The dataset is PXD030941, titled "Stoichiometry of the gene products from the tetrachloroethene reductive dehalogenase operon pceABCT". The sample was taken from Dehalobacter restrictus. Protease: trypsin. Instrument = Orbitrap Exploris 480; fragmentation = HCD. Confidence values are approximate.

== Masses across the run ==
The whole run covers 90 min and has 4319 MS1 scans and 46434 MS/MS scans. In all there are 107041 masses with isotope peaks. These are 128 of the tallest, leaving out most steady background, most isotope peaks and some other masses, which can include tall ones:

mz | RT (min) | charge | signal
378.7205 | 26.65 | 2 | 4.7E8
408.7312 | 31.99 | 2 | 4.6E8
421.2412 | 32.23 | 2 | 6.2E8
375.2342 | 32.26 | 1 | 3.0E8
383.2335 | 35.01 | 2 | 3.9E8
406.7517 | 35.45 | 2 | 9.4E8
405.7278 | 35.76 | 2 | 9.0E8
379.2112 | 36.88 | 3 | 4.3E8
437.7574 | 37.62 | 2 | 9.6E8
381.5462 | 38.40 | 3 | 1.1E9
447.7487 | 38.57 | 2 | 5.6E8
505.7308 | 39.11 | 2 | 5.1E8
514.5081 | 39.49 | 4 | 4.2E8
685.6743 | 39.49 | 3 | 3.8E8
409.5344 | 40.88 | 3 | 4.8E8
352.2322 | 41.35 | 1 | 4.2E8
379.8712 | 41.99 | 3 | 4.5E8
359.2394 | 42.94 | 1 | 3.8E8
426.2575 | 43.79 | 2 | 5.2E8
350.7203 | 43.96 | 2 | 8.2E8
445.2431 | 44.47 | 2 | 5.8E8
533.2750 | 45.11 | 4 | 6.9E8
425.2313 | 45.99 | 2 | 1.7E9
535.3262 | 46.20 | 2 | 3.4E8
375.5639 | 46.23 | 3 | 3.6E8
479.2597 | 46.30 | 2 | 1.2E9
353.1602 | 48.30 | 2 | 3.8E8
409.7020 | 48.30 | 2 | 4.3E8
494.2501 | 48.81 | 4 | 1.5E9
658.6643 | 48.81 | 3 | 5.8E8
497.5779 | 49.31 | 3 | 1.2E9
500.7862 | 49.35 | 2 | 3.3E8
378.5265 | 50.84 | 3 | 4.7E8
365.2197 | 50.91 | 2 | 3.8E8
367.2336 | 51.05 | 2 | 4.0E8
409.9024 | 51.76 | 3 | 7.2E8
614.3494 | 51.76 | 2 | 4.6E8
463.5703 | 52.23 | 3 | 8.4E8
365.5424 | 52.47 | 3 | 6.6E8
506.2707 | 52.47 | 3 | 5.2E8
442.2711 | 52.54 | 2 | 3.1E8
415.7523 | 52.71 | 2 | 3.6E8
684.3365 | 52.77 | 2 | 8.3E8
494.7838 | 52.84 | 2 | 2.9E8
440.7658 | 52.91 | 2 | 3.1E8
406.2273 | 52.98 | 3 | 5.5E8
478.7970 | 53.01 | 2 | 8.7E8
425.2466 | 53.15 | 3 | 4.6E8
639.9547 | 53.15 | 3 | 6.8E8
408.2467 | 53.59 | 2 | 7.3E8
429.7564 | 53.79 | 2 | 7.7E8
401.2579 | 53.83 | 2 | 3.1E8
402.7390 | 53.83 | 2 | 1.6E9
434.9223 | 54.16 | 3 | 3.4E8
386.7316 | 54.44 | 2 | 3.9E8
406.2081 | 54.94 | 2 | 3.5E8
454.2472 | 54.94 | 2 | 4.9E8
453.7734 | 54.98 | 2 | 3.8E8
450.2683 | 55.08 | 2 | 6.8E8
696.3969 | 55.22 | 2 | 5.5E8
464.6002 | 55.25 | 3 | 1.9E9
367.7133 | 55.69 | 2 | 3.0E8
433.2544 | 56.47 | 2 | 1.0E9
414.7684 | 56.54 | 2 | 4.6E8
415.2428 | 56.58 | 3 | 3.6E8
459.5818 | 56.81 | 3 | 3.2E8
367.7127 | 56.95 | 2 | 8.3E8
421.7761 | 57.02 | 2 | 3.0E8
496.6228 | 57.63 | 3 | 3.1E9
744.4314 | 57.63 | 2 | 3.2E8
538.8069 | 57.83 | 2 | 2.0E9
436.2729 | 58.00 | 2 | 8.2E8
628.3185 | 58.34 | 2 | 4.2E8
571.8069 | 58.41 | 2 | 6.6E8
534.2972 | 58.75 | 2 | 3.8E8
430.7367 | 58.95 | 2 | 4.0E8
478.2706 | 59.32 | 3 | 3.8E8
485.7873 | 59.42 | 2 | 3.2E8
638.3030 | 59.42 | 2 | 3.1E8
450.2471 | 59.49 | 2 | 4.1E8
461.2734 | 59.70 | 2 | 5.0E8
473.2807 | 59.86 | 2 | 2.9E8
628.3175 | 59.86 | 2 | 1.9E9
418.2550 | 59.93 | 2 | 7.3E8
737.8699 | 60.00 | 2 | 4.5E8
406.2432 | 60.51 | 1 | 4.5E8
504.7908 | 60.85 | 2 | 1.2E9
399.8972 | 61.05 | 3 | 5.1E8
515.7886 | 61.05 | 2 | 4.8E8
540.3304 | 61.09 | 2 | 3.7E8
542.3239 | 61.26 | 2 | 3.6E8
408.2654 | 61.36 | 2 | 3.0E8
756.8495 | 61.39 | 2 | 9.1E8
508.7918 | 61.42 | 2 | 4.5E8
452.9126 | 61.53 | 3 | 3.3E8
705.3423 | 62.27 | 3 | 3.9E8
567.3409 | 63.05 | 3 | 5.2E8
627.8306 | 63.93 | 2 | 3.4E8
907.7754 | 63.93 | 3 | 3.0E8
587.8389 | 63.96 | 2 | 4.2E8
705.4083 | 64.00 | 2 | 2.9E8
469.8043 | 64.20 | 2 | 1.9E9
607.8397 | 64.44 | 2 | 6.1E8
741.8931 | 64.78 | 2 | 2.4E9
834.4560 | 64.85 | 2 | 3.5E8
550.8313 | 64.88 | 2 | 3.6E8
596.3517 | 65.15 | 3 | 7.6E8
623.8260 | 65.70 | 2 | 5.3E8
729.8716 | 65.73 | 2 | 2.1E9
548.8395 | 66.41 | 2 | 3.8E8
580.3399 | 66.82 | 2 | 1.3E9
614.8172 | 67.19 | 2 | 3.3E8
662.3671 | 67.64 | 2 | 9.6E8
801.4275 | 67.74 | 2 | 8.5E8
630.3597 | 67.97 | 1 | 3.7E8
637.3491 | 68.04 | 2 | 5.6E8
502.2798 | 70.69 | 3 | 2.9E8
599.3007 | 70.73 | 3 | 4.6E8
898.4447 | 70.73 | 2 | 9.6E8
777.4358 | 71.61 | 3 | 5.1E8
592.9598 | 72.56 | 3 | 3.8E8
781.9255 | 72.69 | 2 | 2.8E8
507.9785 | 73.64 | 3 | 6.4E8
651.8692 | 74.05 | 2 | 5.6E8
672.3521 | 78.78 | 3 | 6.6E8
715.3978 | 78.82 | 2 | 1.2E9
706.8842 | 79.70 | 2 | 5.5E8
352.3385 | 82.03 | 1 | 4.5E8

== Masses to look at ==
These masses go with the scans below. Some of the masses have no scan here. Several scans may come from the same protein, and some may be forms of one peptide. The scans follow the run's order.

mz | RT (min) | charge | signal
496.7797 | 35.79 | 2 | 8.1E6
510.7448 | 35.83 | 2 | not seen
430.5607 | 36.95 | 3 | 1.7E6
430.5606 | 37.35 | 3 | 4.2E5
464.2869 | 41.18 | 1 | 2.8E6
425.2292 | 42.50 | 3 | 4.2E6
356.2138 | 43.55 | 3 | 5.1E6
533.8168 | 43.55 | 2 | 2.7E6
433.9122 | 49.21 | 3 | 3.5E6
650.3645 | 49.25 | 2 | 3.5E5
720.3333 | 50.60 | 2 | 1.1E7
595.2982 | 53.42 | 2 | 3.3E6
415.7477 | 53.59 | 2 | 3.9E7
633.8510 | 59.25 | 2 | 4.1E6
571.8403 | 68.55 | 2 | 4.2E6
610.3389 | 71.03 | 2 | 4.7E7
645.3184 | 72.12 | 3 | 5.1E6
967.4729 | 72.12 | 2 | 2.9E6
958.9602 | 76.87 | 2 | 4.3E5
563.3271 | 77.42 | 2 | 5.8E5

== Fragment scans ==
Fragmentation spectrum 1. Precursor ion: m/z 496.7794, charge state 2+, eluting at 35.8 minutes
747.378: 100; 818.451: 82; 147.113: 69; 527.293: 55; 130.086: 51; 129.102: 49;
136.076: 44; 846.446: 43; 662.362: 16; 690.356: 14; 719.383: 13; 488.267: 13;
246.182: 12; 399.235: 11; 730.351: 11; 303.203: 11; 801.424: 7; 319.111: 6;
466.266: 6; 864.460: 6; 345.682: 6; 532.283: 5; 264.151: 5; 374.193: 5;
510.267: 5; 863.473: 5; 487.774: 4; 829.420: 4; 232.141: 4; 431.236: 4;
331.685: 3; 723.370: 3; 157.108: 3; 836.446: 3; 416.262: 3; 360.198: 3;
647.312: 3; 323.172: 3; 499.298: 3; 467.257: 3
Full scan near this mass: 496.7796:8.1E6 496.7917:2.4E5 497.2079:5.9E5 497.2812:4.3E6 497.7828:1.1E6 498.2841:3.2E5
Ion assignments:
147.113: y1 +K
246.182: y2 +V
303.203: y3 +G
466.266: y4 +Y
723.370: y6 +EQ
836.446: y7 +I
399.235: b3 +RIE
527.293: b4 +Q
264.151: b4^2
690.356: b5 +Y
345.682: b5^2
747.378: b6 +G
374.193: b6^2
846.446: b7 +V
129.102: y1-18
130.086: y1-17
510.267: b4-17
730.351: b6-17
829.420: b7-17
499.298: a4
662.362: a5
719.383: a6
818.451: a7
487.774: precursor-18^2
488.267: precursor-17^2
136.076: Imm-Y
Assignment: RIEQYGVK [99%]

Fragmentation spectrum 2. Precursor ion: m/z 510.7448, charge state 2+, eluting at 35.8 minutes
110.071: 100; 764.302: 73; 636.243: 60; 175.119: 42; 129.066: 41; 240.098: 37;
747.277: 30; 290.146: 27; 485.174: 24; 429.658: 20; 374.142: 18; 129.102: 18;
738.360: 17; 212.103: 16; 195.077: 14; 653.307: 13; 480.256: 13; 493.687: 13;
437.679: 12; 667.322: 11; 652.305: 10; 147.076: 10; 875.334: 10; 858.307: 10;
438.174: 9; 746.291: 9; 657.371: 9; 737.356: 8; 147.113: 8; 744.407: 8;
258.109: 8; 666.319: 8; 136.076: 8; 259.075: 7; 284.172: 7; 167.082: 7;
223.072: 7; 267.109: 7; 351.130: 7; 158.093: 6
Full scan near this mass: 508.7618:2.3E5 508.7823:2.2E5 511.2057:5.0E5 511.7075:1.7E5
Ion assignments:
147.113: y1 +K
284.172: y2 +H
657.371: y5 +PLY
744.407: y6 +S
129.102: y1-18
259.075: b2-18
110.071: Imm-H
136.076: Imm-Y
Assignment: EM[Oxidation]SPLYHK [75%] / anything else [25%]
Probably mixed in: HEQSAVHAADAYAR/3 at m/z 509.24, with y1 175.119, b2 267.109, y4 480.256, b6 652.305, y6 666.319, y7 737.356

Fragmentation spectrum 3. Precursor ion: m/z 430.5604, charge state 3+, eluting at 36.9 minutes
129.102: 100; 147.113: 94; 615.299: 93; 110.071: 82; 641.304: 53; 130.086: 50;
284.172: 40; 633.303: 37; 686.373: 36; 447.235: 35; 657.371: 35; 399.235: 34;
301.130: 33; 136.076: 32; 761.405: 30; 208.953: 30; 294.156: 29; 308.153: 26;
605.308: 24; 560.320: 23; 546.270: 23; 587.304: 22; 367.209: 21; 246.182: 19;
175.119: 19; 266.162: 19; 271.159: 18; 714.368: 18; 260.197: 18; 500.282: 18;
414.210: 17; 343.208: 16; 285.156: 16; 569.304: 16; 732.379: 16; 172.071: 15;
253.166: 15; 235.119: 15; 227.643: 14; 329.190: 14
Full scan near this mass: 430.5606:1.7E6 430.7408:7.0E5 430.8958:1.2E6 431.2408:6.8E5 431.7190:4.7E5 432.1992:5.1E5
Ion assignments:
147.113: y1 +K
284.172: y2 +H
447.235: y3 +Y
560.320: y4 +L
657.371: y5 +P
329.190: y5^2
399.235: b3 +LRE
546.270: b4 +M[Oxidation]
633.303: b5 +S
129.102: y1-18
130.086: y1-17
266.162: y2-18
253.166: b2-17
569.304: b5-64
308.153: b5-18^2
605.308: a5
301.130: internal YH
414.210: internal LYH
110.071: Imm-H
136.076: Imm-Y
Assignment: LREM[Oxidation]SPLYHK [99%]

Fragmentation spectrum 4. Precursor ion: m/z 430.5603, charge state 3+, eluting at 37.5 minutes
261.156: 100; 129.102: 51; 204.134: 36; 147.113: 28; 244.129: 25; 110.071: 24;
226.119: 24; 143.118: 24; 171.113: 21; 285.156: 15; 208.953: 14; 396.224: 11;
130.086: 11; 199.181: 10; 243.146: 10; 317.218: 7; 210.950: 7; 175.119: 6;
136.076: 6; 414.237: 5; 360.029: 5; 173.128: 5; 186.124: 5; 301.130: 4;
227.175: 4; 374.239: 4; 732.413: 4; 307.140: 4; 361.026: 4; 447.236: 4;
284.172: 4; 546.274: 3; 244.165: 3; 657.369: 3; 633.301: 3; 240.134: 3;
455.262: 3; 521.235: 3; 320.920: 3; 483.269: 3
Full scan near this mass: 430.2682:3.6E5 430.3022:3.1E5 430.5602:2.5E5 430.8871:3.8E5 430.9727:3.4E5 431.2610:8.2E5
The same precursor as scan 3. Shared peaks include that scan's b4, b5, y1, y2, y3 and y5.
Ion assignments:
147.113: y1 +K
284.172: y2 +H
447.236: y3 +Y
657.369: y5 +PL
546.274: b4
633.301: b5 +S
129.102: y1-18
130.086: y1-17
110.071: Imm-H
136.076: Imm-Y
Assignment: LREM[Oxidation]SPLYHK [99%]

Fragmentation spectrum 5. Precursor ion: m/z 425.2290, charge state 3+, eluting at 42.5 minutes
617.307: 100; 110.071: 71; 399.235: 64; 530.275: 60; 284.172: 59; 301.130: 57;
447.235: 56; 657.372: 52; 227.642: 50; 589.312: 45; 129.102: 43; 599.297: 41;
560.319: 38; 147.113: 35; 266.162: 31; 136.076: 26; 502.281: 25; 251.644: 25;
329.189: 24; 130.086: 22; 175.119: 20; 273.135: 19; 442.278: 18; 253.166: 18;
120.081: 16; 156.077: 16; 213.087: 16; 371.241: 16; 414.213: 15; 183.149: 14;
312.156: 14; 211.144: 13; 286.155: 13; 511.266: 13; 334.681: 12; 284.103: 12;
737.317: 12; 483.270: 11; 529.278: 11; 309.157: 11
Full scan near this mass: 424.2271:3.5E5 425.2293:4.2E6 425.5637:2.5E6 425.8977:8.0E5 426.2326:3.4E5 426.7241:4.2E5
Against scan 4, the neutral mass is about 15.99 Da lighter. Recurring here: that scan's y1, y2, y3 and y5. Shifted by that mass: that scan's b4 to 530.275, b5 to 617.307.
Ion assignments:
147.113: y1 +K
284.172: y2 +H
447.235: y3 +Y
560.319: y4 +L
657.372: y5 +P
329.189: y5^2
399.235: b3 +LRE
530.275: b4 +M
617.307: b5 +S
309.157: b5^2
129.102: y1-18
130.086: y1-17
266.162: y2-18
253.166: b2-17
599.297: b5-18
371.241: a3
502.281: a4
589.312: a5
183.149: internal PL-28
211.144: internal PL
273.135: internal YH-28
301.130: internal YH
414.213: internal LYH
511.266: internal PLYH
110.071: Imm-H
136.076: Imm-Y
Assignment: LREMSPLYHK [99%]

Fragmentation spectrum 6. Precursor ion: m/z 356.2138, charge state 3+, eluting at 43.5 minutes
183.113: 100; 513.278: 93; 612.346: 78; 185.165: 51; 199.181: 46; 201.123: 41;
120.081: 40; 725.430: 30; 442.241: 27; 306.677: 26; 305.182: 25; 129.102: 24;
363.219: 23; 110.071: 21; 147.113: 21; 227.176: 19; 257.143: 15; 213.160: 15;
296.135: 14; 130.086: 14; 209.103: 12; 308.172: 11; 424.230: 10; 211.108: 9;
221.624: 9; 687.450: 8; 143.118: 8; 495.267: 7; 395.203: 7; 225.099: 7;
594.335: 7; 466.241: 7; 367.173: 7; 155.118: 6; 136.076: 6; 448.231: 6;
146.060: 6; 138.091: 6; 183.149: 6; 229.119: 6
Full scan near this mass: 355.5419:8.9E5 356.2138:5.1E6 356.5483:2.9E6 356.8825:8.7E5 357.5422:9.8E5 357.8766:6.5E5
Ion assignments:
147.113: y1 +K
305.182: y3 +SA
442.241: y4 +H
221.624: y4^2
513.278: y5 +A
257.143: y5^2
612.346: y6 +V
306.677: y6^2
725.430: y7 +L
363.219: y7^2
229.119: b2 +EV
129.102: y1-18
130.086: y1-17
424.230: y4-18
495.267: y5-18
594.335: y6-18
211.108: b2-18
201.123: a2
185.165: internal VI-28
199.181: internal IL-28
209.103: internal AH
213.160: internal VI
225.099: internal HS
227.176: internal IL
296.135: internal AHS
308.172: internal VAH
367.173: internal AHSA
395.203: internal VAHS
110.071: Imm-H
Assignment: EVILVAHSAK [99%]

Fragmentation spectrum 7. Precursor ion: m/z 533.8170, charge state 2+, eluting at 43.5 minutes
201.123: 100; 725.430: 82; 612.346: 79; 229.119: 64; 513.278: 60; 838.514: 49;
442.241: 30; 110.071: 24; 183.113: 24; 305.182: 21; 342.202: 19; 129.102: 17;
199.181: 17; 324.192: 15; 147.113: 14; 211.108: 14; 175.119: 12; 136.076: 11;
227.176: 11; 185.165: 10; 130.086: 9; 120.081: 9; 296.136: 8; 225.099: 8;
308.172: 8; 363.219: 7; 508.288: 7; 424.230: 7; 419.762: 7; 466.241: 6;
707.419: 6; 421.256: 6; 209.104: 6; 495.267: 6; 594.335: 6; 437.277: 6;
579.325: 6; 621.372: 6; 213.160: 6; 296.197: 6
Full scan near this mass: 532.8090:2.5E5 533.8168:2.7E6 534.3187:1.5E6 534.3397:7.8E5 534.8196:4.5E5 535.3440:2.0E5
Same neutral mass as scan 6, in a different charge state and at about the same time. The peaks in common include scan 6's b2, y1, y3, y4, y5, y6, y7 and y7^2.
Ion assignments:
147.113: y1 +K
305.182: y3 +SA
442.241: y4 +H
513.278: y5 +A
612.346: y6 +V
725.430: y7 +L
363.219: y7^2
838.514: y8 +I
419.762: y8^2
229.119: b2 +EV
342.202: b3 +I
129.102: y1-18
130.086: y1-17
424.230: y4-18
495.267: y5-18
594.335: y6-18
707.419: y7-18
211.108: b2-18
324.192: b3-18
437.277: b4-18
201.123: a2
185.165: internal VI-28
199.181: internal IL-28
209.104: internal AH
213.160: internal VI
225.099: internal HS
227.176: internal IL
296.136: internal AHS
308.172: internal VAH
421.256: internal LVAH
110.071: Imm-H
Assignment: EVILVAHSAK [99%]

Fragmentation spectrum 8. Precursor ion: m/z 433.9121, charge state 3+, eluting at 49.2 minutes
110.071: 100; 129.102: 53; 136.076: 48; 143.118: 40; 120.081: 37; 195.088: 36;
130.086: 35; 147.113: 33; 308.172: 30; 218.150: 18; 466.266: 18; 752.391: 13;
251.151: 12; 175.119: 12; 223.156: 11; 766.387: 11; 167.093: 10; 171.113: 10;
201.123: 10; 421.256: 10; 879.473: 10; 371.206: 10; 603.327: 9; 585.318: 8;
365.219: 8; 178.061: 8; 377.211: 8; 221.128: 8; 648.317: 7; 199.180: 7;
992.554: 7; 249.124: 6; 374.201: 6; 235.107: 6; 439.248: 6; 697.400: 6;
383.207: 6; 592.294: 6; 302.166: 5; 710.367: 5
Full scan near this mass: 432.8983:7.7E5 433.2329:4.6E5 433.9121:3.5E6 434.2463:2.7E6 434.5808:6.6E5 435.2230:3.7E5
Ion assignments:
147.113: y1 +K
218.150: y2 +A
365.219: y3 +F
466.266: y4 +T
603.327: y5 +H
302.166: y5^2
766.387: y6 +Y
879.473: y7 +L
992.554: y8 +I
377.211: y9^3 +H
171.113: b2 +LG
308.172: b3 +H
421.256: b4 +I
697.400: b6 +LY
129.102: y1-18
130.086: y1-17
201.123: y2-17
585.318: y5-18
143.118: a2
167.093: internal GH-28
195.088: internal GH
221.128: internal TF-28
223.156: internal HI-28
249.124: internal TF
251.151: internal HI
110.071: Imm-H
120.081: Imm-F
136.076: Imm-Y
Assignment: LGHILYHTFAK [99%]

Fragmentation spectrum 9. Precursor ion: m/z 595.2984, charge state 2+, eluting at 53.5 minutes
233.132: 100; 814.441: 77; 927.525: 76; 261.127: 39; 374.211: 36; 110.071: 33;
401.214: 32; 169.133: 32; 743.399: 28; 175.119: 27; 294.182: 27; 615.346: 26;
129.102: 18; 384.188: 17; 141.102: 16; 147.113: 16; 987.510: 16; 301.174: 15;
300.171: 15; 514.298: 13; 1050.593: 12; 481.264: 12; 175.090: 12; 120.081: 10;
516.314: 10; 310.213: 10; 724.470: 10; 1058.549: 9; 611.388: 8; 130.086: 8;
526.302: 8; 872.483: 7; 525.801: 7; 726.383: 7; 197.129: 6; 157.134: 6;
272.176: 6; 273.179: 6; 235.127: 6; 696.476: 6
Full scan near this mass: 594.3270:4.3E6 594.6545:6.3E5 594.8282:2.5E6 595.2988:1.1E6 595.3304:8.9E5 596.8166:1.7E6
Ion assignments:
175.119: y1 +R
516.314: y4 +ELV
872.483: y7 +ENI
987.510: y8 +D
1058.549: y9 +A
611.388: y5-18
175.090: a2
Assignment: MADENIELVR [90%]
Probably mixed in: M[Oxidation]ILAQTLPER/2 at m/z 594.33, with b2 261.127, b3 374.211, y3 401.214, y4 514.298, y5 615.346, y7 814.441, y8 927.525

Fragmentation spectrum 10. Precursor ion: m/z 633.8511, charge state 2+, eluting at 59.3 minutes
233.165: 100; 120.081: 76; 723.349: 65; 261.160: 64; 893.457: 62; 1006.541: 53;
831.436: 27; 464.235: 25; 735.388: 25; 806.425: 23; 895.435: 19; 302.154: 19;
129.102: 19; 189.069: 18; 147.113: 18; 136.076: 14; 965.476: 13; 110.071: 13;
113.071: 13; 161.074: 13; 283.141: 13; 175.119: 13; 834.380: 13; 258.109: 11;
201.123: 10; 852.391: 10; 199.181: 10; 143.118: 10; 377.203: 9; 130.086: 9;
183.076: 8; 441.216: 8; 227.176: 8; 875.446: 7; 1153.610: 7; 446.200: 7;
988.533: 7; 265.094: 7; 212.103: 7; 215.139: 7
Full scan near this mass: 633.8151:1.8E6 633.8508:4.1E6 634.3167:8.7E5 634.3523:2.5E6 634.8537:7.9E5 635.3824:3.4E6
Ion assignments:
147.113: y1 +K
377.203: y3 +TE
464.235: y4 +S
735.388: y7 +TGI
806.425: y8 +A
893.457: y9 +S
1006.541: y10 +L
1153.610: y11 +F
261.160: b2 +LF
129.102: y1-18
130.086: y1-17
875.446: y9-18
988.533: y10-18
233.165: a2
201.123: internal LS
120.081: Imm-F
Assignment: LFLSATGISTEK [99%]

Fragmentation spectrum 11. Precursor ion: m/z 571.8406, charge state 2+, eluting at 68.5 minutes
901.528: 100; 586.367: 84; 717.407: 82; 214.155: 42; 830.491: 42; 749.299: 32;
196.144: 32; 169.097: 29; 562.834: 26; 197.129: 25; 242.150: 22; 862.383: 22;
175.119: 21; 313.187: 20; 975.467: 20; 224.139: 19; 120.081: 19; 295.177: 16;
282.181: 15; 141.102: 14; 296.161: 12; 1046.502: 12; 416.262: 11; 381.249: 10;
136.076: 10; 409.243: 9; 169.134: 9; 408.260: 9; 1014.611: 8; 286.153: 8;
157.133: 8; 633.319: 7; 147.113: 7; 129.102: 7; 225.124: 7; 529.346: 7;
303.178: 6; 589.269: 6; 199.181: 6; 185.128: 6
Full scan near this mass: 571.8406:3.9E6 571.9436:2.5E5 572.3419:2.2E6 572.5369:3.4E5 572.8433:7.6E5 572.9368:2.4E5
Ion assignments:
175.119: y1 +R
303.178: y2 +Q
416.262: y3 +I
529.346: y4 +L
586.367: y5 +G
717.407: y6 +M
830.491: y7 +L
901.528: y8 +A
1014.611: y9 +L
242.150: b2 +QL
313.187: b3 +A
286.153: y2-17
224.139: b2-18
225.124: b2-17
295.177: b3-18
296.161: b3-17
408.260: b4-18
409.243: b4-17
214.155: a2
562.834: precursor-18^2
157.133: internal LA-28
185.128: internal LA
Assignment: QLALMGLIQR [99%]

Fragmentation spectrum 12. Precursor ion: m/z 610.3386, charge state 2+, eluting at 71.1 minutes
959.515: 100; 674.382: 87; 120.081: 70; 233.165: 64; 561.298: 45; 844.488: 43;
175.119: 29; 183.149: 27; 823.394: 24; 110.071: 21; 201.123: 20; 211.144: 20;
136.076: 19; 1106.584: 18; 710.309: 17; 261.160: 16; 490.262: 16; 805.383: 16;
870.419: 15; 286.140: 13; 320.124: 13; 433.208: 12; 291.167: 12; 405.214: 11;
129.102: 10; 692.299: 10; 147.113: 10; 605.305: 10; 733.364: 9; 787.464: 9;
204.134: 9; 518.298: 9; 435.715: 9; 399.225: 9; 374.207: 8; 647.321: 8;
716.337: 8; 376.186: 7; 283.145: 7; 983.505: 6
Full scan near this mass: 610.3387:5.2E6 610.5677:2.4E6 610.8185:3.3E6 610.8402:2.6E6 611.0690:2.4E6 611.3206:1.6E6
Ion assignments:
175.119: y1 +R
490.262: y4 +SID
561.298: y5 +A
674.382: y6 +L
787.464: y7 +I
844.488: y8 +G
959.515: y9 +D
1106.584: y10 +F
261.160: b2 +LF
376.186: b3 +D
433.208: b4 +G
233.165: a2
405.214: a4
201.123: internal SI
286.140: internal DGI
320.124: internal FDG
399.225: internal DGIL
120.081: Imm-F
Assignment: LFDGILASIDR [99%]
Probably mixed in: AELDHGSLIPLYFLHQAGWSGK/4 at m/z 610.57, with y1 147.113, y2 204.134, y3 291.167, y6 605.305, b7 710.309, y7 733.364, b8 823.394, y8 870.419, y9 983.505

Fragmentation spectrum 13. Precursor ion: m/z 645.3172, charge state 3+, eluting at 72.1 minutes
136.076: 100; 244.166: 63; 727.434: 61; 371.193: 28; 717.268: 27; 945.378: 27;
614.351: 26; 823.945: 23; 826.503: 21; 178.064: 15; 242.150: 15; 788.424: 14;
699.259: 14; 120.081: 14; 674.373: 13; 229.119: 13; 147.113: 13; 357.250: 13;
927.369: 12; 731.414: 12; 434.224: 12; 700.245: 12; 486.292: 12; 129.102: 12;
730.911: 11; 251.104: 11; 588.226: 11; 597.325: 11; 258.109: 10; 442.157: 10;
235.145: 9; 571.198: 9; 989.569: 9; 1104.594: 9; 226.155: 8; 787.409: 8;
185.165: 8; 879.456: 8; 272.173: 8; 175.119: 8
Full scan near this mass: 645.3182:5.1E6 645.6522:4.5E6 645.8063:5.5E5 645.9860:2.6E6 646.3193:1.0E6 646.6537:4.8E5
Ion assignments:
147.113: y1 +K
244.166: y2 +P
357.250: y3 +L
486.292: y4 +E
614.351: y5 +Q
727.434: y6 +L
826.503: y7 +V
989.569: y8 +Y
1104.594: y9 +D
588.226: b5
717.268: b6 +E
945.378: b8 +ID
129.102: y1-18
226.155: y2-18
597.325: y5-17
442.157: b4-17
571.198: b5-17
699.259: b6-18
700.245: b6-17
927.369: b8-18
229.119: internal ID
242.150: internal LQ
258.109: internal QE
371.193: internal LQE
136.076: Imm-Y
Assignment: QNTDEEIDYVLQELPK [99%]

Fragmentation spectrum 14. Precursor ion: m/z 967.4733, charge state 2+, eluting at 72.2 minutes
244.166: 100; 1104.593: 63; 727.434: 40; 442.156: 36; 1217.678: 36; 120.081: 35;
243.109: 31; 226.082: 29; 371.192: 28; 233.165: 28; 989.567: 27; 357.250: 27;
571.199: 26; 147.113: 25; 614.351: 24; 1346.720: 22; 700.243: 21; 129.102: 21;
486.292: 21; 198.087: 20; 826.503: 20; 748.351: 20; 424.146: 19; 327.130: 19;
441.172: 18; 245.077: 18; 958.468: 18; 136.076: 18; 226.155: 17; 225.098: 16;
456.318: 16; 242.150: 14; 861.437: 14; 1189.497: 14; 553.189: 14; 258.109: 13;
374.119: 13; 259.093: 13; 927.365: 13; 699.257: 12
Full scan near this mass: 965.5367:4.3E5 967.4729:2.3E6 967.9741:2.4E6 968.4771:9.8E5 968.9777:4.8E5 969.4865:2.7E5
The same neutral mass as scan 13, in a different charge state and at about the same time. Recurring here: scan 13's y2, y3, y4, y5, y6, y7, y8 and y9.
Ion assignments:
147.113: y1 +K
244.166: y2 +P
357.250: y3 +L
486.292: y4 +E
614.351: y5 +Q
727.434: y6 +L
826.503: y7 +V
989.567: y8 +Y
1104.593: y9 +D
1217.678: y10 +I
1346.720: y11 +E
243.109: b2 +QN
129.102: y1-18
226.155: y2-18
225.098: b2-18
226.082: b2-17
327.130: b3-17
441.172: b4-18
442.156: b4-17
571.199: b5-17
699.257: b6-18
700.243: b6-17
927.365: b8-18
1189.497: b10-18
958.468: precursor-18^2
242.150: internal LQ
245.077: internal DE
258.109: internal QE
259.093: internal EE
371.192: internal LQE
374.119: internal DEE
136.076: Imm-Y
Assignment: QNTDEEIDYVLQELPK [99%]

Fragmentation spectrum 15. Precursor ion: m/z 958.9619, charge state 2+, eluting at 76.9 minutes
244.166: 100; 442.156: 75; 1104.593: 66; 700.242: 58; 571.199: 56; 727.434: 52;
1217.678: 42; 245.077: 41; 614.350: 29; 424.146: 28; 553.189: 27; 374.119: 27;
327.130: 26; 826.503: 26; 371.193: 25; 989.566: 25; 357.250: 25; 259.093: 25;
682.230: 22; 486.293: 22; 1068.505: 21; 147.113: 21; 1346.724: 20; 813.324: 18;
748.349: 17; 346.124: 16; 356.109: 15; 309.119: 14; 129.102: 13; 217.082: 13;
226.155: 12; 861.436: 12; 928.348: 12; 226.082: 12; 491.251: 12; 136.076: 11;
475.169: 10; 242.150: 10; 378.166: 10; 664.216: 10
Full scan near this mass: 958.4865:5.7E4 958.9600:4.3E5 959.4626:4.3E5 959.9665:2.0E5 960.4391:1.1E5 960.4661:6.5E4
Compared with scan 13, this peptide measures about 17.02 Da lighter. Shared peaks include that scan's y2, y3, y4, y5, y6, y7, y8 and y9. Moved by the same mass: that scan's b5 to 571.199, b6 to 700.242, b8 to 928.348.
Ion assignments:
147.113: y1 +K
244.166: y2 +P
357.250: y3 +L
486.293: y4 +E
614.350: y5 +Q
727.434: y6 +L
826.503: y7 +V
989.566: y8 +Y
1104.593: y9 +D
1217.678: y10 +I
1346.724: y11 +E
226.082: b2 +[Gln->pyro-Glu]-QN
327.130: b3 +T
442.156: b4 +D
571.199: b5 +E
700.242: b6 +E
813.324: b7 +I
928.348: b8 +D
129.102: y1-18
226.155: y2-18
309.119: b3-18
424.146: b4-18
553.189: b5-18
682.230: b6-18
217.082: internal TD
242.150: internal LQ
245.077: internal DE
259.093: internal EE
346.124: internal TDE
356.109: internal DEE-18
371.193: internal LQE
374.119: internal DEE
378.166: internal DYV
475.169: internal TDEE
491.251: internal IDYV
136.076: Imm-Y
Assignment: [Gln->pyro-Glu]-QNTDEEIDYVLQELPK [99%]

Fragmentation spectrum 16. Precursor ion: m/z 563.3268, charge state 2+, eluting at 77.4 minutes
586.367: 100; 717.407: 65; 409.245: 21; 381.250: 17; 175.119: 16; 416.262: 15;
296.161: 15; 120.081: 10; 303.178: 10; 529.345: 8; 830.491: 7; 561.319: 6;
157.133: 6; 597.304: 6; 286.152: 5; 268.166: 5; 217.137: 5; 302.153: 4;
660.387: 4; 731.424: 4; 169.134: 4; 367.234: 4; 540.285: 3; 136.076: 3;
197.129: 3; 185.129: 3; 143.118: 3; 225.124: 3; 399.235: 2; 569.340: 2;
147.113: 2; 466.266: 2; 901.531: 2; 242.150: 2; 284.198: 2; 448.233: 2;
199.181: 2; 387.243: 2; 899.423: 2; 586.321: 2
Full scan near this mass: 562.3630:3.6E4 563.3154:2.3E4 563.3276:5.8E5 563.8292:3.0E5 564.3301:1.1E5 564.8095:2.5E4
Against scan 11, the neutral mass is about 17.03 Da lighter. Shared peaks include that scan's y1, y2, y3, y4, y5, y6, y7 and y8. Shifted by that mass: that scan's b2 to 225.124, b3 to 296.161.
Ion assignments:
175.119: y1 +R
303.178: y2 +Q
416.262: y3 +I
529.345: y4 +L
586.367: y5 +G
717.407: y6 +M
830.491: y7 +L
901.531: y8 +A
225.124: b2 +[Gln->pyro-Glu]-QL
296.161: b3 +A
409.245: b4 +L
540.285: b5 +M
597.304: b6 +G
286.152: y2-17
399.235: y3-17
569.340: y5-17
197.129: a2
268.166: a3
381.250: a4
157.133: internal LA-28
185.129: internal LA
242.150: internal IQ
284.198: internal GLI
302.153: internal LMG
Assignment: [Gln->pyro-Glu]-QLALMGLIQR [99%]

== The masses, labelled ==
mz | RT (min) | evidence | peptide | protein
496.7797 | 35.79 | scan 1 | RIEQYGVK | DeoR family transcriptional regulator (A0A857DGR0)
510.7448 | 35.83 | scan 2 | EM[Oxidation]SPLYHK (uncertain) | nifS, if the peptide is right
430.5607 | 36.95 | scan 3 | LREM[Oxidation]SPLYHK | nifS
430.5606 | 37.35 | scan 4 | LREM[Oxidation]SPLYHK | nifS
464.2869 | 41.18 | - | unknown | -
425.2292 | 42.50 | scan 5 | LREMSPLYHK | nifS
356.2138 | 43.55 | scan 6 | EVILVAHSAK | DeoR family transcriptional regulator (A0A857DGR0)
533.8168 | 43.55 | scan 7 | EVILVAHSAK | DeoR family transcriptional regulator (A0A857DGR0)
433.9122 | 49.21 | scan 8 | LGHILYHTFAK | DeoR family transcriptional regulator (A0A857DGR0)
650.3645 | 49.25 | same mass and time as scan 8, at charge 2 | LGHILYHTFAK | DeoR family transcriptional regulator (A0A857DGR0)
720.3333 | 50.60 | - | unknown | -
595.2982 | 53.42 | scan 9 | MADENIELVR | nifS
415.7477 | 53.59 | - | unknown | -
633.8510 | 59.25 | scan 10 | LFLSATGISTEK | DeoR family transcriptional regulator (A0A857DGR0)
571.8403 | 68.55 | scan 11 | QLALMGLIQR | DeoR family transcriptional regulator (A0A857DGR0)
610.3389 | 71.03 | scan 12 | LFDGILASIDR | nifS
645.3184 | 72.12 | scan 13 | QNTDEEIDYVLQELPK | nifS
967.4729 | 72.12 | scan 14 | QNTDEEIDYVLQELPK | nifS
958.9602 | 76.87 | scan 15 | [Gln->pyro-Glu]-QNTDEEIDYVLQELPK | nifS
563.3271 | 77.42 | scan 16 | [Gln->pyro-Glu]-QLALMGLIQR | DeoR family transcriptional regulator (A0A857DGR0)

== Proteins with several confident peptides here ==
- Scans 1, 6, 7, 8, 10, 11 and 16: 5 peptides of DeoR family transcriptional regulator (GQ588_07600, A0A857DGR0). These scans cover residues 41-50, 167-178, 200-220 and 240-247 of its 253 residues.
- Scans 3, 4, 5, 9, 12, 13, 14 and 15: 4 peptides of Cysteine desulfurase IscS (nifS, A0A857DIL3). These scans cover residues 257-266, 271-281, 358-373 and 378-387 of its 389 residues. Scan 2 may belong here too.